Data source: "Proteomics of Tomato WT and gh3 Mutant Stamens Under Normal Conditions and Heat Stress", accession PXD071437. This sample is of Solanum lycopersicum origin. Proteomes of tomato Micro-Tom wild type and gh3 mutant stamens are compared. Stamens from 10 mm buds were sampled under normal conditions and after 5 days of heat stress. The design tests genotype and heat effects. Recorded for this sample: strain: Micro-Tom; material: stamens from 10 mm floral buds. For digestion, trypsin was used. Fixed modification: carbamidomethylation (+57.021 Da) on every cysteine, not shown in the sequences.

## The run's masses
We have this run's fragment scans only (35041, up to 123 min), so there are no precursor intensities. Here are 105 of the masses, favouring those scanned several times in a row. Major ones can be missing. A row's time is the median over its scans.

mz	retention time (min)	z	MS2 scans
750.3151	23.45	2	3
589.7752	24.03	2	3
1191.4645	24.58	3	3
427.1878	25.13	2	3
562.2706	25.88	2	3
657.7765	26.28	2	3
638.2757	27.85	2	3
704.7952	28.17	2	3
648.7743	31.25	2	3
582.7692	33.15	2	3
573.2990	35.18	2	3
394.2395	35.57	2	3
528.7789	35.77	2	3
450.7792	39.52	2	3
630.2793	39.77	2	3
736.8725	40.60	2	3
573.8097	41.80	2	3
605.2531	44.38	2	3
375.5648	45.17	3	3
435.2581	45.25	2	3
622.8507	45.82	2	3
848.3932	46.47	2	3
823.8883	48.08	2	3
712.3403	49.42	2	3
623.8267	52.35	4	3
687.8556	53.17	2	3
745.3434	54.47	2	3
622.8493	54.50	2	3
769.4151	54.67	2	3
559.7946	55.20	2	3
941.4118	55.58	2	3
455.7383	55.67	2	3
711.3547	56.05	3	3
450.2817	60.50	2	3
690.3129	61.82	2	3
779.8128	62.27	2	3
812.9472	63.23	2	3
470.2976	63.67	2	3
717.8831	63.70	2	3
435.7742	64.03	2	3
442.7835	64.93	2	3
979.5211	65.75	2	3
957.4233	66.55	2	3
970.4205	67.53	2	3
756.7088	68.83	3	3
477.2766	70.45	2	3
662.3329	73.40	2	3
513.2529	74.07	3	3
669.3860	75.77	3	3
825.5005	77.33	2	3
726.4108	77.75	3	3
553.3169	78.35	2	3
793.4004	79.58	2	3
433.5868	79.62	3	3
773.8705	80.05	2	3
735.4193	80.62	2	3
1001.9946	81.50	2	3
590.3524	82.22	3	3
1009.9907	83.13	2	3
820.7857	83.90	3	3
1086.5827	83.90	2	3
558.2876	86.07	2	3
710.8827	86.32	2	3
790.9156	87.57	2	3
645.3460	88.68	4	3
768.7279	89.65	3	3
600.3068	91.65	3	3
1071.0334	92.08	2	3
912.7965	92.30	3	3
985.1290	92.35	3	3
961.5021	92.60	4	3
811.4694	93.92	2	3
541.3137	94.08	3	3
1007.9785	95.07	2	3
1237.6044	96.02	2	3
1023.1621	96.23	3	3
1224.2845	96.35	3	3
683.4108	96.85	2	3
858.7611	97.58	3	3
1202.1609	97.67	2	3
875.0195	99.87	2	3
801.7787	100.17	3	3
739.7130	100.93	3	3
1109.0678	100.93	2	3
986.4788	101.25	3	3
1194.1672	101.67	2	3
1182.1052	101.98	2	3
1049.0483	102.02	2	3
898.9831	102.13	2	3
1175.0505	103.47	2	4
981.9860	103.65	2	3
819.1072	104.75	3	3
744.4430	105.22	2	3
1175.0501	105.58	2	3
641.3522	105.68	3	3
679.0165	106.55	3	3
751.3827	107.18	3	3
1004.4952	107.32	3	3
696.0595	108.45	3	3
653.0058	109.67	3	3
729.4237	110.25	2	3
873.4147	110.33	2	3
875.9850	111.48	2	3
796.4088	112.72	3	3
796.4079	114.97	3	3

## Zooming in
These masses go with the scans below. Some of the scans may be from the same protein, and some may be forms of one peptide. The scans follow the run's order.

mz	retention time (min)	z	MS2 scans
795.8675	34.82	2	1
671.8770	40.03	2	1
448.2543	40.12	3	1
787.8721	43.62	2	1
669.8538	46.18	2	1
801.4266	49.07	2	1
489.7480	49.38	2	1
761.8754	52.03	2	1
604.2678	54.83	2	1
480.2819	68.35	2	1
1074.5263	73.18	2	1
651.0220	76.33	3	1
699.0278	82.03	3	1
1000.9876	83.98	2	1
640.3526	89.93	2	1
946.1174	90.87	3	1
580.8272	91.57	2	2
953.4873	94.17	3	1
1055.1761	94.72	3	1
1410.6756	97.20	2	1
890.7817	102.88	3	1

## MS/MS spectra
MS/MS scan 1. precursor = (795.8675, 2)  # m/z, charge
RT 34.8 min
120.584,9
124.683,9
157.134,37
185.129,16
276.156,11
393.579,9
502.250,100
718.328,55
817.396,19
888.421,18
Candidate peptides:
- AIENGAM[Oxidation]AVSEPEEK (confidence 0.90)
What each peak is:
157.134: a2
185.129: b2
276.156: y2
502.250: y4
718.328: y6
817.396: y7

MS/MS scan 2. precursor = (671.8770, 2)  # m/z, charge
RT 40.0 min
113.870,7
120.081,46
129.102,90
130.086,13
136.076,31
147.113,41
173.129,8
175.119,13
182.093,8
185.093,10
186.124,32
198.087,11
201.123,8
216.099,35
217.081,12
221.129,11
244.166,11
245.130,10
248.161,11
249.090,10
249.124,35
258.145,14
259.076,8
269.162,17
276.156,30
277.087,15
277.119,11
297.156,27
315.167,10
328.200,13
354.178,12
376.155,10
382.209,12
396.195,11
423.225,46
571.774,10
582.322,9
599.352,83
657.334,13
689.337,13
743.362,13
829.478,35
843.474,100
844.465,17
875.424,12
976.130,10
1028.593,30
Candidate peptides:
- GGTVGKPFPGVQAK (confidence 0.90)
What each peak is:
120.081: imm(F)
129.102: y1-H2O
130.086: y1-NH3
147.113: y1
186.124: internal-GK
198.087: b3-H2O
201.123: y2-NH3
216.099: b3
245.130: internal-PF
258.145: internal-GTV
297.156: b4-H2O
315.167: b4
328.200: y3-H2O
354.178: b5-H2O
382.209: internal-PGVQ
582.322: y6-NH3
599.352: y6
843.474: y8
1028.593: y10

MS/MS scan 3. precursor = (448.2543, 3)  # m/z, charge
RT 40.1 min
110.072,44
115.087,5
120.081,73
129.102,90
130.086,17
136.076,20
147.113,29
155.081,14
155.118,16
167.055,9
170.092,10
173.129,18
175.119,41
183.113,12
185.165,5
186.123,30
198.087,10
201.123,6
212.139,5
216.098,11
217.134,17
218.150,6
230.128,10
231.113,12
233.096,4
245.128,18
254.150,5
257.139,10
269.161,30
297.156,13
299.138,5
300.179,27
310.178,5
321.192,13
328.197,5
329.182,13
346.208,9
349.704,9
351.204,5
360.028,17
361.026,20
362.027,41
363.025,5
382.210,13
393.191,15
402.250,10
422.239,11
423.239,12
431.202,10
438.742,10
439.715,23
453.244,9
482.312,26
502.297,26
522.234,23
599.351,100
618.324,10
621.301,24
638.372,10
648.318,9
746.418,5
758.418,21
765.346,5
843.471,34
Same neutral mass as scan 2, at another charge and at about the same time. Shared peaks include that scan's b3, y1, y6 and y8.
Candidate peptides:
- GGTVGKPFPGVQAK (confidence 0.99)
What each peak is:
120.081: imm(F)
129.102: y1-H2O
130.086: y1-NH3
147.113: y1
198.087: b3-H2O
201.123: y2-NH3
216.098: b3
218.150: y2
254.150: internal-PGV
297.156: b4-H2O
300.179: y6^2+
328.197: y3-H2O
329.182: y3-NH3
346.208: y3
382.210: internal-PGVQ
422.239: y8^2+
453.244: internal-PGVQA
502.297: y5
599.351: y6
746.418: y7
843.471: y8

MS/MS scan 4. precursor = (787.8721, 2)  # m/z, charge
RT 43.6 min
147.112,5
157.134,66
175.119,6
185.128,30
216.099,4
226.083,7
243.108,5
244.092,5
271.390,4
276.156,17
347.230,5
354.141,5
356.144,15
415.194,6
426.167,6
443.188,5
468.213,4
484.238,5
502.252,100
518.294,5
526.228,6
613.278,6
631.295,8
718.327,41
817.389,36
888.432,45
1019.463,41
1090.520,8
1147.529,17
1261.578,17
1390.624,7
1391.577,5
Compared with scan 1, the neutral mass is about 15.99 Da lighter. The peaks in common include scan 1's b2, y2, y4, y6 and y7.
Candidate peptides:
- AIENGAMAVSEPEEK (confidence 0.99)
What each peak is:
147.112: y1
157.134: a2
185.128: b2
216.099: internal-EN-CO
226.083: internal-EN-H2O
243.108: internal-NGA
244.092: internal-EN
276.156: y2
356.144: internal-EPE
468.213: b5-NH3
484.238: y4-H2O
502.252: y4
613.278: y5-H2O
631.295: y5
718.327: y6
817.389: y7
888.432: y8
1019.463: y9
1090.520: y10
1147.529: y11
1261.578: y12
1390.624: y13

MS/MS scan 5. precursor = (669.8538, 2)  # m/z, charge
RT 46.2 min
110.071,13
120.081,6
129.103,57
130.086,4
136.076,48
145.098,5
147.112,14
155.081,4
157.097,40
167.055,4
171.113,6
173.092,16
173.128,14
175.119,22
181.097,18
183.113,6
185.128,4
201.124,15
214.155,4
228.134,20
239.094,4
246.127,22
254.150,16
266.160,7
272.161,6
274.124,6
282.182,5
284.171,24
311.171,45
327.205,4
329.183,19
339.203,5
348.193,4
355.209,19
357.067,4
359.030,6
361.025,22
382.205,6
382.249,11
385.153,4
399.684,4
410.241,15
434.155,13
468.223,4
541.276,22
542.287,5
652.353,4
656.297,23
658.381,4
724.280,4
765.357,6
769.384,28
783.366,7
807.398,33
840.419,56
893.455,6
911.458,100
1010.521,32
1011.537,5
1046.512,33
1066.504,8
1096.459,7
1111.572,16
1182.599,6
Candidate peptides:
- GVATVAALDADAHK (confidence 0.99)
What each peak is:
110.071: imm(H)
129.103: a2
130.086: y1-NH3
145.098: internal-AT-CO
147.112: y1
155.081: internal-AT-H2O
157.097: b2
171.113: internal-VA
173.092: internal-AT
173.128: internal-TV-CO
183.113: internal-TV-H2O
185.128: internal-AL
201.124: internal-TV
228.134: b3
254.150: internal-VAT-H2O
266.160: y2-H2O
272.161: internal-VAT
284.171: y2
311.171: b4-H2O
329.183: b4
355.209: y3
410.241: b5-H2O
541.276: y5
656.297: y6
769.384: y7
840.419: y8
893.455: y9-H2O
911.458: y9
1010.521: y10
1111.572: y11
1182.599: y12

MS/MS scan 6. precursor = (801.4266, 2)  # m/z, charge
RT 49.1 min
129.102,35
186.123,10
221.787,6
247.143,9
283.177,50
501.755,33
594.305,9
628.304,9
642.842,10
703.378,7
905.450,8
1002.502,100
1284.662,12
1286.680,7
Candidate peptides:
- VFAPGKPPVDYQGAR (confidence 0.90)
What each peak is:
186.123: internal-GK
247.143: b2
283.177: internal-PGK
501.755: y9^2+
594.305: y5
642.842: y12^2+
905.450: y8
1002.502: y9
1284.662: y12

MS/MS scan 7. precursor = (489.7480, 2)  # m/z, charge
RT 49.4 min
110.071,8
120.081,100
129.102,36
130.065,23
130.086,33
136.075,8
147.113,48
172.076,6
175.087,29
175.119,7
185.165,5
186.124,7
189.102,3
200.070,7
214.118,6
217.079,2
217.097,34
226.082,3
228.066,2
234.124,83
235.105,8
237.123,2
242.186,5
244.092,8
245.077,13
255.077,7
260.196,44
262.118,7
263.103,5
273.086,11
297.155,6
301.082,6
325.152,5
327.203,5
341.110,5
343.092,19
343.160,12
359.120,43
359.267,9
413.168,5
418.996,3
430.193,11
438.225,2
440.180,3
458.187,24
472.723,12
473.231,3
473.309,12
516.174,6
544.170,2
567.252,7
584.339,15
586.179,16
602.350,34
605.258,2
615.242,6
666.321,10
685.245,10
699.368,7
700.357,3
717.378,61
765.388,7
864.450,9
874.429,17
Candidate peptides:
- NFDENVLK (confidence 0.99)
What each peak is:
120.081: imm(F)
129.102: y1-H2O
130.086: y1-NH3
147.113: y1
186.124: internal-NV-CO
214.118: internal-NV
226.082: internal-EN-H2O
234.124: a2
242.186: y2-H2O
244.092: internal-EN
245.077: internal-DE
260.196: y2
262.118: b2
263.103: internal-FD
325.152: internal-ENV-H2O
327.203: internal-NVL
341.110: internal-DEN-H2O
343.160: internal-ENV
359.120: internal-DEN
359.267: y3
458.187: internal-DENV
473.309: y4
584.339: y5-H2O
602.350: y5
699.368: y6-H2O
700.357: y6-NH3
717.378: y6
864.450: y7

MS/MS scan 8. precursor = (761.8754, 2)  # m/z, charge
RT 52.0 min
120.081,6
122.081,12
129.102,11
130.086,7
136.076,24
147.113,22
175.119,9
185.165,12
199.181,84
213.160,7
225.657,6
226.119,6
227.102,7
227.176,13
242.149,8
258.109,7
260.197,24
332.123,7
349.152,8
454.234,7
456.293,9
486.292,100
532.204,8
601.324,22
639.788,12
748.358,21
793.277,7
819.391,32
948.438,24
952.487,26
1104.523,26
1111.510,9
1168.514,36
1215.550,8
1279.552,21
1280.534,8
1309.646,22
Candidate peptides:
- LIQGYEAM[Oxidation]DPELK (confidence 0.99)
What each peak is:
129.102: y1-H2O
130.086: y1-NH3
136.076: imm(Y)
147.113: y1
199.181: a2
227.102: internal-PE
227.176: b2
242.149: internal-IQ
260.197: y2
349.152: internal-QGY
486.292: y4
601.324: y5
639.788: y11-H2O^2+
748.358: y6
819.391: y7
948.438: y8
1104.523: y10-CH4SO
1111.510: y9
1168.514: y10
1279.552: y11-NH3

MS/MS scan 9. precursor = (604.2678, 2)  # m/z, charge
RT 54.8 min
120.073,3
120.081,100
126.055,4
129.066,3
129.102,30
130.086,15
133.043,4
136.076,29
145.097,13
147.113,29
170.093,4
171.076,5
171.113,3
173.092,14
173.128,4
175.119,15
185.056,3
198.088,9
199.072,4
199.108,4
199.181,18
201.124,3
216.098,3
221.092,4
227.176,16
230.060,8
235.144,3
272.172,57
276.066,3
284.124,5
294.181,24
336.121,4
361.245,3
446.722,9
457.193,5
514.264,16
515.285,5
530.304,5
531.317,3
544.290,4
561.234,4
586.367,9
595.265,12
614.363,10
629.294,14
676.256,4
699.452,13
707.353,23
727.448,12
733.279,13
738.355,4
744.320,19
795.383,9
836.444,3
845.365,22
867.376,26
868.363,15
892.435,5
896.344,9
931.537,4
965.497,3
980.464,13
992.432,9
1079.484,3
Candidate peptides:
- QSFTDDGYFK (confidence 0.99)
What each peak is:
120.081: imm(F)
129.102: y1-H2O
130.086: y1-NH3
136.076: imm(Y)
147.113: y1
198.088: b2-H2O
199.072: b2-NH3
216.098: b2
221.092: internal-GY
294.181: y2
336.121: internal-DGY
514.264: y4
561.234: b5-H2O
595.265: p-H2O^2+
629.294: y5
676.256: b6-H2O
733.279: b7-H2O
744.320: y6
845.365: y7
896.344: b8-H2O
992.432: y8

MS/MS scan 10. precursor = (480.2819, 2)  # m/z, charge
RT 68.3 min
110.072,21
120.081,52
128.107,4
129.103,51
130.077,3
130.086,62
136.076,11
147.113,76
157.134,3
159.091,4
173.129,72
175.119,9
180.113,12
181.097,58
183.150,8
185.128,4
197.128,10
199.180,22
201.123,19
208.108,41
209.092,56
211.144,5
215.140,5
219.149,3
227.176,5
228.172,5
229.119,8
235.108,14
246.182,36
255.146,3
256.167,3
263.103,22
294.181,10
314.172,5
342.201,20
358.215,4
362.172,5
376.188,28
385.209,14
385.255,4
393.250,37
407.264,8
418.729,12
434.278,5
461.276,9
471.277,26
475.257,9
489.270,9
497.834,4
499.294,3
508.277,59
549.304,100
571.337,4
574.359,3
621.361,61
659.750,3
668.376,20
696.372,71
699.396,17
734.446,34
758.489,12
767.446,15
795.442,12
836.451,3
Candidate peptides:
- QPIIDFVK (confidence 0.99)
What each peak is:
120.081: imm(F)
129.103: y1-H2O
130.086: y1-NH3
147.113: y1
183.150: internal-PI-CO
199.180: internal-II-CO
201.123: internal-ID-CO
208.108: b2-H2O
209.092: b2-NH3
211.144: internal-PI
227.176: internal-II
228.172: y2-H2O
229.119: internal-ID
235.108: internal-DF-CO
246.182: y2
263.103: internal-DF
342.201: internal-IID
362.172: internal-DFV
376.188: internal-IDF
393.250: y3
434.278: b4-H2O
471.277: p-H2O^2+
475.257: internal-IDFV
489.270: internal-IIDF
508.277: y4
549.304: b5-H2O
621.361: y5
696.372: b6-H2O
734.446: y6
795.442: b7-H2O

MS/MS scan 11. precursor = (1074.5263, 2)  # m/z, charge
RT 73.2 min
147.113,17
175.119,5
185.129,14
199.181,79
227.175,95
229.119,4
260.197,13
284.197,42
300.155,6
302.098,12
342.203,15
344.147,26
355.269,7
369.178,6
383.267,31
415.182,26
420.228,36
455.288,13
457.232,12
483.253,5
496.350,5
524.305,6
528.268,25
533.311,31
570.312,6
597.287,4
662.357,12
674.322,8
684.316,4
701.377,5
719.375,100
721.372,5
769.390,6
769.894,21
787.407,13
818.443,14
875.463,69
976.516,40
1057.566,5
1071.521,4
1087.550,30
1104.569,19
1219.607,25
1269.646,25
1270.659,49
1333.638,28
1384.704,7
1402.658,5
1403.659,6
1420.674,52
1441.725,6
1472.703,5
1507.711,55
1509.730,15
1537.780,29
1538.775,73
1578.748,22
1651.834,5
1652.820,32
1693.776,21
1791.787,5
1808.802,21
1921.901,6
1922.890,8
Candidate peptides:
- ILLDDASSNDQTGVGELCIK (confidence 0.99)
What each peak is:
147.113: y1
199.181: a2
227.175: b2
229.119: internal-LD
260.197: y2
300.155: internal-GEL
302.098: internal-DDA
342.203: internal-LLD
344.147: internal-LDD
415.182: internal-LDDA
420.228: y3
455.288: b4
457.232: internal-LLDD
533.311: y4
570.312: b5
662.357: y5
701.377: y6-H2O
719.375: y6
818.443: y7
875.463: y8
976.516: y9
1087.550: y10-NH3
1104.569: y10
1219.607: y11
1333.638: y12
1402.658: y13-H2O
1403.659: y13-NH3
1420.674: y13
1507.711: y14
1578.748: y15
1693.776: y16
1791.787: y17-NH3
1808.802: y17
1921.901: y18
1922.890: y18 iso1

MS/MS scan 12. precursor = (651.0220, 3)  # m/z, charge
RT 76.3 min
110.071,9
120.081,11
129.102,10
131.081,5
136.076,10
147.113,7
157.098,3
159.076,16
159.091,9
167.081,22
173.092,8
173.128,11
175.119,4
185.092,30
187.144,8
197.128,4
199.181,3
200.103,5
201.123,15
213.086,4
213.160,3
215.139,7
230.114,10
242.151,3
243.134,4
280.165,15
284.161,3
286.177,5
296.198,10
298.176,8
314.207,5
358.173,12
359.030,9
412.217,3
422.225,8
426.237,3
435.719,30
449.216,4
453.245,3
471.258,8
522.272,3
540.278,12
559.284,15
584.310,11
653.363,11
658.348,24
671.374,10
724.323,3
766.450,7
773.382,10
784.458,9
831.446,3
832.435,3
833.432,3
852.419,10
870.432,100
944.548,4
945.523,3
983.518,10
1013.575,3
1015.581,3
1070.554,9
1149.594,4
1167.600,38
Candidate peptides:
- TGAQLSLIPSIPDVHSSTK (confidence 0.99)
What each peak is:
110.071: imm(H)
129.102: y1-H2O
131.081: a2
147.113: y1
157.098: internal-PS-CO
159.076: b2
167.081: internal-PS-H2O
173.128: internal-LS-CO
185.092: internal-PS
200.103: internal-AQ
201.123: internal-LS
213.086: internal-PD
230.114: b3
242.151: internal-QL
280.165: internal-IPS-H2O
296.198: internal-LSL-H2O
298.176: internal-IPS
314.207: internal-LSL
358.173: b4
422.225: y4
435.719: y8^2+
449.216: internal-PDVH
453.245: b5-H2O
471.258: b5
540.278: b6-H2O
559.284: y5
584.310: y11^2+
653.363: b7-H2O
658.348: y6
671.374: b7
766.450: b8-H2O
773.382: y7
784.458: b8
852.419: y8-H2O
870.432: y8
983.518: y9
1070.554: y10
1149.594: y11-H2O
1167.600: y11

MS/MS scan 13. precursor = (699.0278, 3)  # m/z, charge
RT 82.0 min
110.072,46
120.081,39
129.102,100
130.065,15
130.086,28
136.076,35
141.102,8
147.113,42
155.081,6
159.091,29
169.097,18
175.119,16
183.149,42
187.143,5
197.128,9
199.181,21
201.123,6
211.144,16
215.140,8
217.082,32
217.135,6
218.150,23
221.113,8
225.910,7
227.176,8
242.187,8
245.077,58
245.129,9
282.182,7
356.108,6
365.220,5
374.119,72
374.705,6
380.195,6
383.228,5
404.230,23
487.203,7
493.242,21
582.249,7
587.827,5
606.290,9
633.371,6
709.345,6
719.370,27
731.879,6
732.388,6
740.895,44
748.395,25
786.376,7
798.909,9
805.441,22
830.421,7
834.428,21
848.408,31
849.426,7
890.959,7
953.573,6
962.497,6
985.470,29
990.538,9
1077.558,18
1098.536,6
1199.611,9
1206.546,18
Candidate peptides:
- DEELKPALTLHELSDWAK (confidence 0.99)
What each peak is:
110.072: imm(H)
129.102: y1-H2O
130.086: y1-NH3
141.102: internal-PA-CO
147.113: y1
159.091: imm(W)
169.097: internal-PA
187.143: internal-LT-CO
197.128: internal-LT-H2O
201.123: y2-NH3
215.140: internal-LT
217.082: a2
218.150: y2
242.187: internal-LK
245.077: b2
282.182: internal-PAL
356.108: b3-H2O
374.119: b3
380.195: internal-LHE
383.228: internal-PALT
404.230: y3
487.203: b4
493.242: y8^2+
606.290: y5
633.371: internal-PALTLH
719.370: y6
731.879: y13-H2O^2+
732.388: y13-NH3^2+
740.895: y13^2+
848.408: y7
985.470: y8
990.538: y17^2+
1199.611: y10

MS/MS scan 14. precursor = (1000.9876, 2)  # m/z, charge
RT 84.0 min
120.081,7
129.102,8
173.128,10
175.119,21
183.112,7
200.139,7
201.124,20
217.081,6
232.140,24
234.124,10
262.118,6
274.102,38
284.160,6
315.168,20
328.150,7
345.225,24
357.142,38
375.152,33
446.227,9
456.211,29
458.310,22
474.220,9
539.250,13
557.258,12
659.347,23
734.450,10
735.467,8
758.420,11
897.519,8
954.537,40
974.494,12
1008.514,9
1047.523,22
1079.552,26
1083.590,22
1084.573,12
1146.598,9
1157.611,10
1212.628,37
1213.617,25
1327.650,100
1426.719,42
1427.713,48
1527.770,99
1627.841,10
Candidate peptides:
- TGDTVTVDEEGYYIILGR (confidence 0.90)
What each peak is:
173.128: internal-TV-CO
175.119: y1
183.112: internal-TV-H2O
201.124: internal-TV
217.081: internal-DT
232.140: y2
274.102: b3
345.225: y3
357.142: b4-H2O
375.152: b4
446.227: a5
456.211: b5-H2O
458.310: y4
474.220: b5
557.258: b6-H2O
734.450: y6
897.519: y7
954.537: y8
1083.590: y9
1212.628: y10
1327.650: y11
1426.719: y12
1427.713: y12 iso1
1527.770: y13

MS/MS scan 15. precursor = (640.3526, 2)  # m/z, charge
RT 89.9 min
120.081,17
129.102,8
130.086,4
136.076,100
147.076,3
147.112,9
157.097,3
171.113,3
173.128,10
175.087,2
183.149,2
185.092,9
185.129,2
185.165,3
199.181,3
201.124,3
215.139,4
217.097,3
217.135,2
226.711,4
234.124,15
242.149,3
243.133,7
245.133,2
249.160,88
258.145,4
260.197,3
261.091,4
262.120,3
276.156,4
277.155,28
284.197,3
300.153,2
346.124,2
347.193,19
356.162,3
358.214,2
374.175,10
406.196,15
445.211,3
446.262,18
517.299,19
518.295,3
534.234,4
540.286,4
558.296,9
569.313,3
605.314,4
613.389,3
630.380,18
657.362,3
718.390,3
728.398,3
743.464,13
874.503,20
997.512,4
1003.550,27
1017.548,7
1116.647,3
Candidate peptides:
- YLEMLLAVAEK (confidence 0.99)
What each peak is:
129.102: y1-H2O
130.086: y1-NH3
136.076: imm(Y)
147.112: y1
171.113: internal-AV
185.129: internal-LA
215.139: internal-LE-CO
217.135: internal-ML-CO
242.149: internal-AVA
243.133: internal-LE
245.133: internal-ML
249.160: a2
258.145: y2-H2O
261.091: internal-EM
276.156: y2
277.155: b2
284.197: internal-LAV
300.153: internal-VAE
347.193: y3
356.162: internal-LEM-H2O
358.214: internal-MLL
374.175: internal-LEM
406.196: b3
446.262: y4
517.299: y5
630.380: y6
743.464: y7
874.503: y8
1003.550: y9
1116.647: y10

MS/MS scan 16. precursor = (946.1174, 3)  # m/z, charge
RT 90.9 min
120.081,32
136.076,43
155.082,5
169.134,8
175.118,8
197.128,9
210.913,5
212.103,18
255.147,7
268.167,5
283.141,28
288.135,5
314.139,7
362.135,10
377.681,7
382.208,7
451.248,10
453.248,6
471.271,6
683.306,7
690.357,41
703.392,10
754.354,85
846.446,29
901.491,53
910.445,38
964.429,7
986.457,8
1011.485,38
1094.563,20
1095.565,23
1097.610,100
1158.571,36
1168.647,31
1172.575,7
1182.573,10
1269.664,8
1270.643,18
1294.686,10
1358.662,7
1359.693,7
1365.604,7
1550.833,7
Candidate peptides:
- ESYPTDGTITDNAITVFTGVPTM[Oxidation]YAR (confidence 0.90)
What each peak is:
120.081: imm(F)
136.076: imm(Y)
175.118: y1
362.135: b3-H2O
377.681: y6^2+
690.357: y6-CH4SO
754.354: y6
846.446: y8-CH4SO
910.445: y8
964.429: b9
1011.485: y9
1094.563: y10-CH4SO
1095.565: y10-CH4SO iso1
1158.571: y10
1294.686: y12-CH4SO
1358.662: y12
1365.604: b13

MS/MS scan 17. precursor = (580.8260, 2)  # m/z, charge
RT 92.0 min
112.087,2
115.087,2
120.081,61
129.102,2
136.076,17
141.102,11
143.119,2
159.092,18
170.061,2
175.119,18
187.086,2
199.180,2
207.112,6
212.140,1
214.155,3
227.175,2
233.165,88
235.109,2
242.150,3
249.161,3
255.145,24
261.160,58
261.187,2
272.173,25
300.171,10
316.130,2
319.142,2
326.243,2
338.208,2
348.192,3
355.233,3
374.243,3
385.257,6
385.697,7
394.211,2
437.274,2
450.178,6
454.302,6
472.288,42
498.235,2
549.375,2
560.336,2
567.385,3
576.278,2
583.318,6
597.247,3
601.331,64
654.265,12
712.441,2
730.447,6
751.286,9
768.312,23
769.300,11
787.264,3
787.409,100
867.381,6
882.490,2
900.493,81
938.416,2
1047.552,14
Candidate peptides:
- LFLWESLPR (confidence 0.99)
What each peak is:
112.087: imm(R-NH3)
120.081: imm(F)
159.092: imm(W)
175.119: y1
233.165: a2
255.145: y2-NH3
261.160: b2
272.173: y2
300.171: internal-LW
316.130: internal-WE
374.243: b3
385.257: y3
385.697: y6-NH3^2+
394.211: y6^2+
472.288: y4
576.278: internal-FLWE
583.318: y5-H2O
601.331: y5
787.409: y6
882.490: y7-H2O
900.493: y7
Further peaks fit a co-eluting peptide: QILVIYAAVNGFCDR, charge 3, m/z 580.30; its peaks: b2 242.150, b3 355.233, y3 450.178, b4 454.302, b5 567.385, y4 597.247, y5 654.265, b6 730.447, y6 768.312, y7 867.381, y8 938.416

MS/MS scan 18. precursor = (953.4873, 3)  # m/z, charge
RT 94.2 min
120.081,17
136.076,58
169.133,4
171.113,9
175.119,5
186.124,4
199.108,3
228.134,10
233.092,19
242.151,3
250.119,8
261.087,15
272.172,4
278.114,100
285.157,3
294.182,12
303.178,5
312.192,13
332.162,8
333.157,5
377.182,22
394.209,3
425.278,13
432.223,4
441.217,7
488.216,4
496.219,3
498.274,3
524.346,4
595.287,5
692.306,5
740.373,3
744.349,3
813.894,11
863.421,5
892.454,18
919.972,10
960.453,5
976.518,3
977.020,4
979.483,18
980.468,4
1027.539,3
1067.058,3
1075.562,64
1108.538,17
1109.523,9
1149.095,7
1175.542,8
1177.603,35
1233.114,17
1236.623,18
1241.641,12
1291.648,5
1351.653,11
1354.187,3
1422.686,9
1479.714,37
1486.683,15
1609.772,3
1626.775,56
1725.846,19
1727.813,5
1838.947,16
Candidate peptides:
- YNVQGFPTILVFGADKESPVTYEGAR (confidence 0.99)
What each peak is:
120.081: imm(F)
136.076: imm(Y)
171.113: internal-PT-CO
175.119: y1
199.108: internal-PT
228.134: internal-VQ
250.119: a2
261.087: b2-NH3
278.114: b2
285.157: internal-VQG
294.182: internal-PTI-H2O
303.178: y3
312.192: internal-PTI
333.157: internal-QGF
377.182: b3
425.278: internal-PTIL
432.223: y4
488.216: b4-NH3
524.346: internal-PTILV
595.287: y5
692.306: b6-NH3
813.894: y15^2+
863.421: y16^2+
892.454: y8
919.972: y17^2+
976.518: y18^2+
977.020: y18^2+ iso1
979.483: y9
1067.058: y20-NH3^2+
1075.562: y20^2+
1108.538: y10
1149.095: y21^2+
1177.603: y22^2+
1233.114: y23-NH3^2+
1236.623: y11
1241.641: y23^2+
1351.653: y12
1422.686: y13
1479.714: y14
1609.772: y15-NH3
1626.775: y15
1725.846: y16
1838.947: y17

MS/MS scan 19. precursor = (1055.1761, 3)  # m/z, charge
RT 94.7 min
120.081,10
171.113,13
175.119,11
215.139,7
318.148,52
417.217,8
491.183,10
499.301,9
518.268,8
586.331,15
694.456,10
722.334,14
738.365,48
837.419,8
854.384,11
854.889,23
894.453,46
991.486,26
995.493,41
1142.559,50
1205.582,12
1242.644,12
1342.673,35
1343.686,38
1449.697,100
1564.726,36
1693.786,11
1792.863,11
Candidate peptides:
- WRESYPTDGTITDNAITVFTGVPTMYAR isolated at M+1 (confidence 0.65)
- WRESYPTDGTITDN[Deamidated]AITVFTGVPTMYAR (confidence 0.25)
What each peak is, taking the likeliest candidate:
120.081: imm(F)
175.119: y1
215.139: internal-TI
722.334: b5
738.365: y6
837.419: y7
854.384: b15^2+
854.889: b15^2+ iso1
894.453: y8
995.493: y9
1142.559: y10
1342.673: y12
1343.686: y12 iso1

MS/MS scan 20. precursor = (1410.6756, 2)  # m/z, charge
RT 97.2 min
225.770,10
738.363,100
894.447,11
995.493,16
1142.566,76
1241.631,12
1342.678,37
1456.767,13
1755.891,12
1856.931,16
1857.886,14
Against scan 16, the neutral mass is about 15.99 Da lighter. Moved by the same mass: scan 16's y6 to 738.363, y8 to 894.447, y9 to 995.493, y10 to 1142.566, y12 to 1342.678.
Candidate peptides:
- ESYPTDGTITDNAITVFTGVPTMYAR (confidence 0.90)
What each peak is:
738.363: y6
894.447: y8
995.493: y9
1142.566: y10
1241.631: y11
1342.678: y12
1755.891: y16
1856.931: y17

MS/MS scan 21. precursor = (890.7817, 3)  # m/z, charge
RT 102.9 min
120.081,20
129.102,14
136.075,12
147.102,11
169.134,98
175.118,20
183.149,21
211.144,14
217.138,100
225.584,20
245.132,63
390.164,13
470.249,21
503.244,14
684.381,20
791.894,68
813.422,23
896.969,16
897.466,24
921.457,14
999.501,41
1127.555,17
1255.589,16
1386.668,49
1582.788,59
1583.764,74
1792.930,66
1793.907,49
Candidate peptides:
- LMMSGSSALPLPVMQQWETITGHR (confidence 0.90)
What each peak is:
175.118: y1
183.149: internal-LP-CO
211.144: internal-LP
217.138: a2
245.132: b2
470.249: y4
684.381: y6
791.894: y13^2+
813.422: y7
896.969: y15^2+
897.466: y15^2+ iso1
999.501: y8
1127.555: y9
1386.668: y11
1582.788: y13
1792.930: y15

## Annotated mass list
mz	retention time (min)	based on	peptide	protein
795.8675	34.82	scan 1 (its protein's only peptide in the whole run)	AIENGAM[Oxidation]AVSEPEEK	VOC domain-containing protein (A0A3Q7H3P0) (rests on one peptide)
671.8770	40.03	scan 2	GGTVGKPFPGVQAK	Uncharacterized protein (A0A3Q7J964)
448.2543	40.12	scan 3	GGTVGKPFPGVQAK	Uncharacterized protein (A0A3Q7J964)
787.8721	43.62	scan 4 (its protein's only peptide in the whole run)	AIENGAMAVSEPEEK	VOC domain-containing protein (A0A3Q7H3P0) (rests on one peptide)
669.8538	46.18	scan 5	GVATVAALDADAHK	protein disulfide-isomerase (A0A3Q7HDI6)
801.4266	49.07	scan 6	VFAPGKPPVDYQGAR	protein disulfide-isomerase (A0A3Q7HDI6)
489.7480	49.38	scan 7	NFDENVLK	protein disulfide-isomerase (A0A3Q7HDI6)
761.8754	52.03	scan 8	LIQGYEAM[Oxidation]DPELK	Uncharacterized protein (A0A3Q7J964)
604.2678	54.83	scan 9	QSFTDDGYFK	Uncharacterized protein (A0A3Q7J964)
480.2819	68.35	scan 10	QPIIDFVK	protein disulfide-isomerase (A0A3Q7HDI6)
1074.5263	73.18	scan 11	ILLDDASSNDQTGVGELCIK	Uncharacterized protein (A0A3Q7J964)
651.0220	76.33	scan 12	TGAQLSLIPSIPDVHSSTK	Uncharacterized protein (A0A3Q7J964)
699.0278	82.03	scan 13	DEELKPALTLHELSDWAK	Uncharacterized protein (A0A3Q7J964)
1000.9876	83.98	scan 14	TGDTVTVDEEGYYIILGR	Uncharacterized protein (A0A3Q7J964)
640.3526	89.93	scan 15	YLEMLLAVAEK	protein disulfide-isomerase (A0A3Q7HDI6)
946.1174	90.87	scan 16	ESYPTDGTITDNAITVFTGVPTM[Oxidation]YAR	Uncharacterized protein (A0A3Q7J964)
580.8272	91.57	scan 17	LFLWESLPR	Uncharacterized protein (A0A3Q7J964)
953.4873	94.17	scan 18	YNVQGFPTILVFGADKESPVTYEGAR	protein disulfide-isomerase (A0A3Q7HDI6)
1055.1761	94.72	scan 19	WRESYPTDGTITDNAITVFTGVPTMYAR isolated at M+1 (uncertain)	Uncharacterized protein (A0A3Q7J964)
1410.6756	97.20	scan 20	ESYPTDGTITDNAITVFTGVPTMYAR	Uncharacterized protein (A0A3Q7J964)
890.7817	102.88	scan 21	LMMSGSSALPLPVMQQWETITGHR	Uncharacterized protein (A0A3Q7J964)

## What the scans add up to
- Scans 2, 3, 8, 9, 11, 12, 13, 14, 16, 17, 19, 20 and 21: 11 peptides of Uncharacterized protein (LOC101245036, A0A3Q7J964). These scans cover residues 182-200, 308-348, 360-383, 407-440, 457-484, 544-561 and 573-581 of its 601 residues.
- Scans 5, 6, 7, 10, 15 and 18: 6 peptides of protein disulfide-isomerase (LOC101266349, A0A3Q7HDI6). These scans cover residues 77-90, 106-120, 165-172, 224-249, 309-319 and 372-379 of its 432 residues.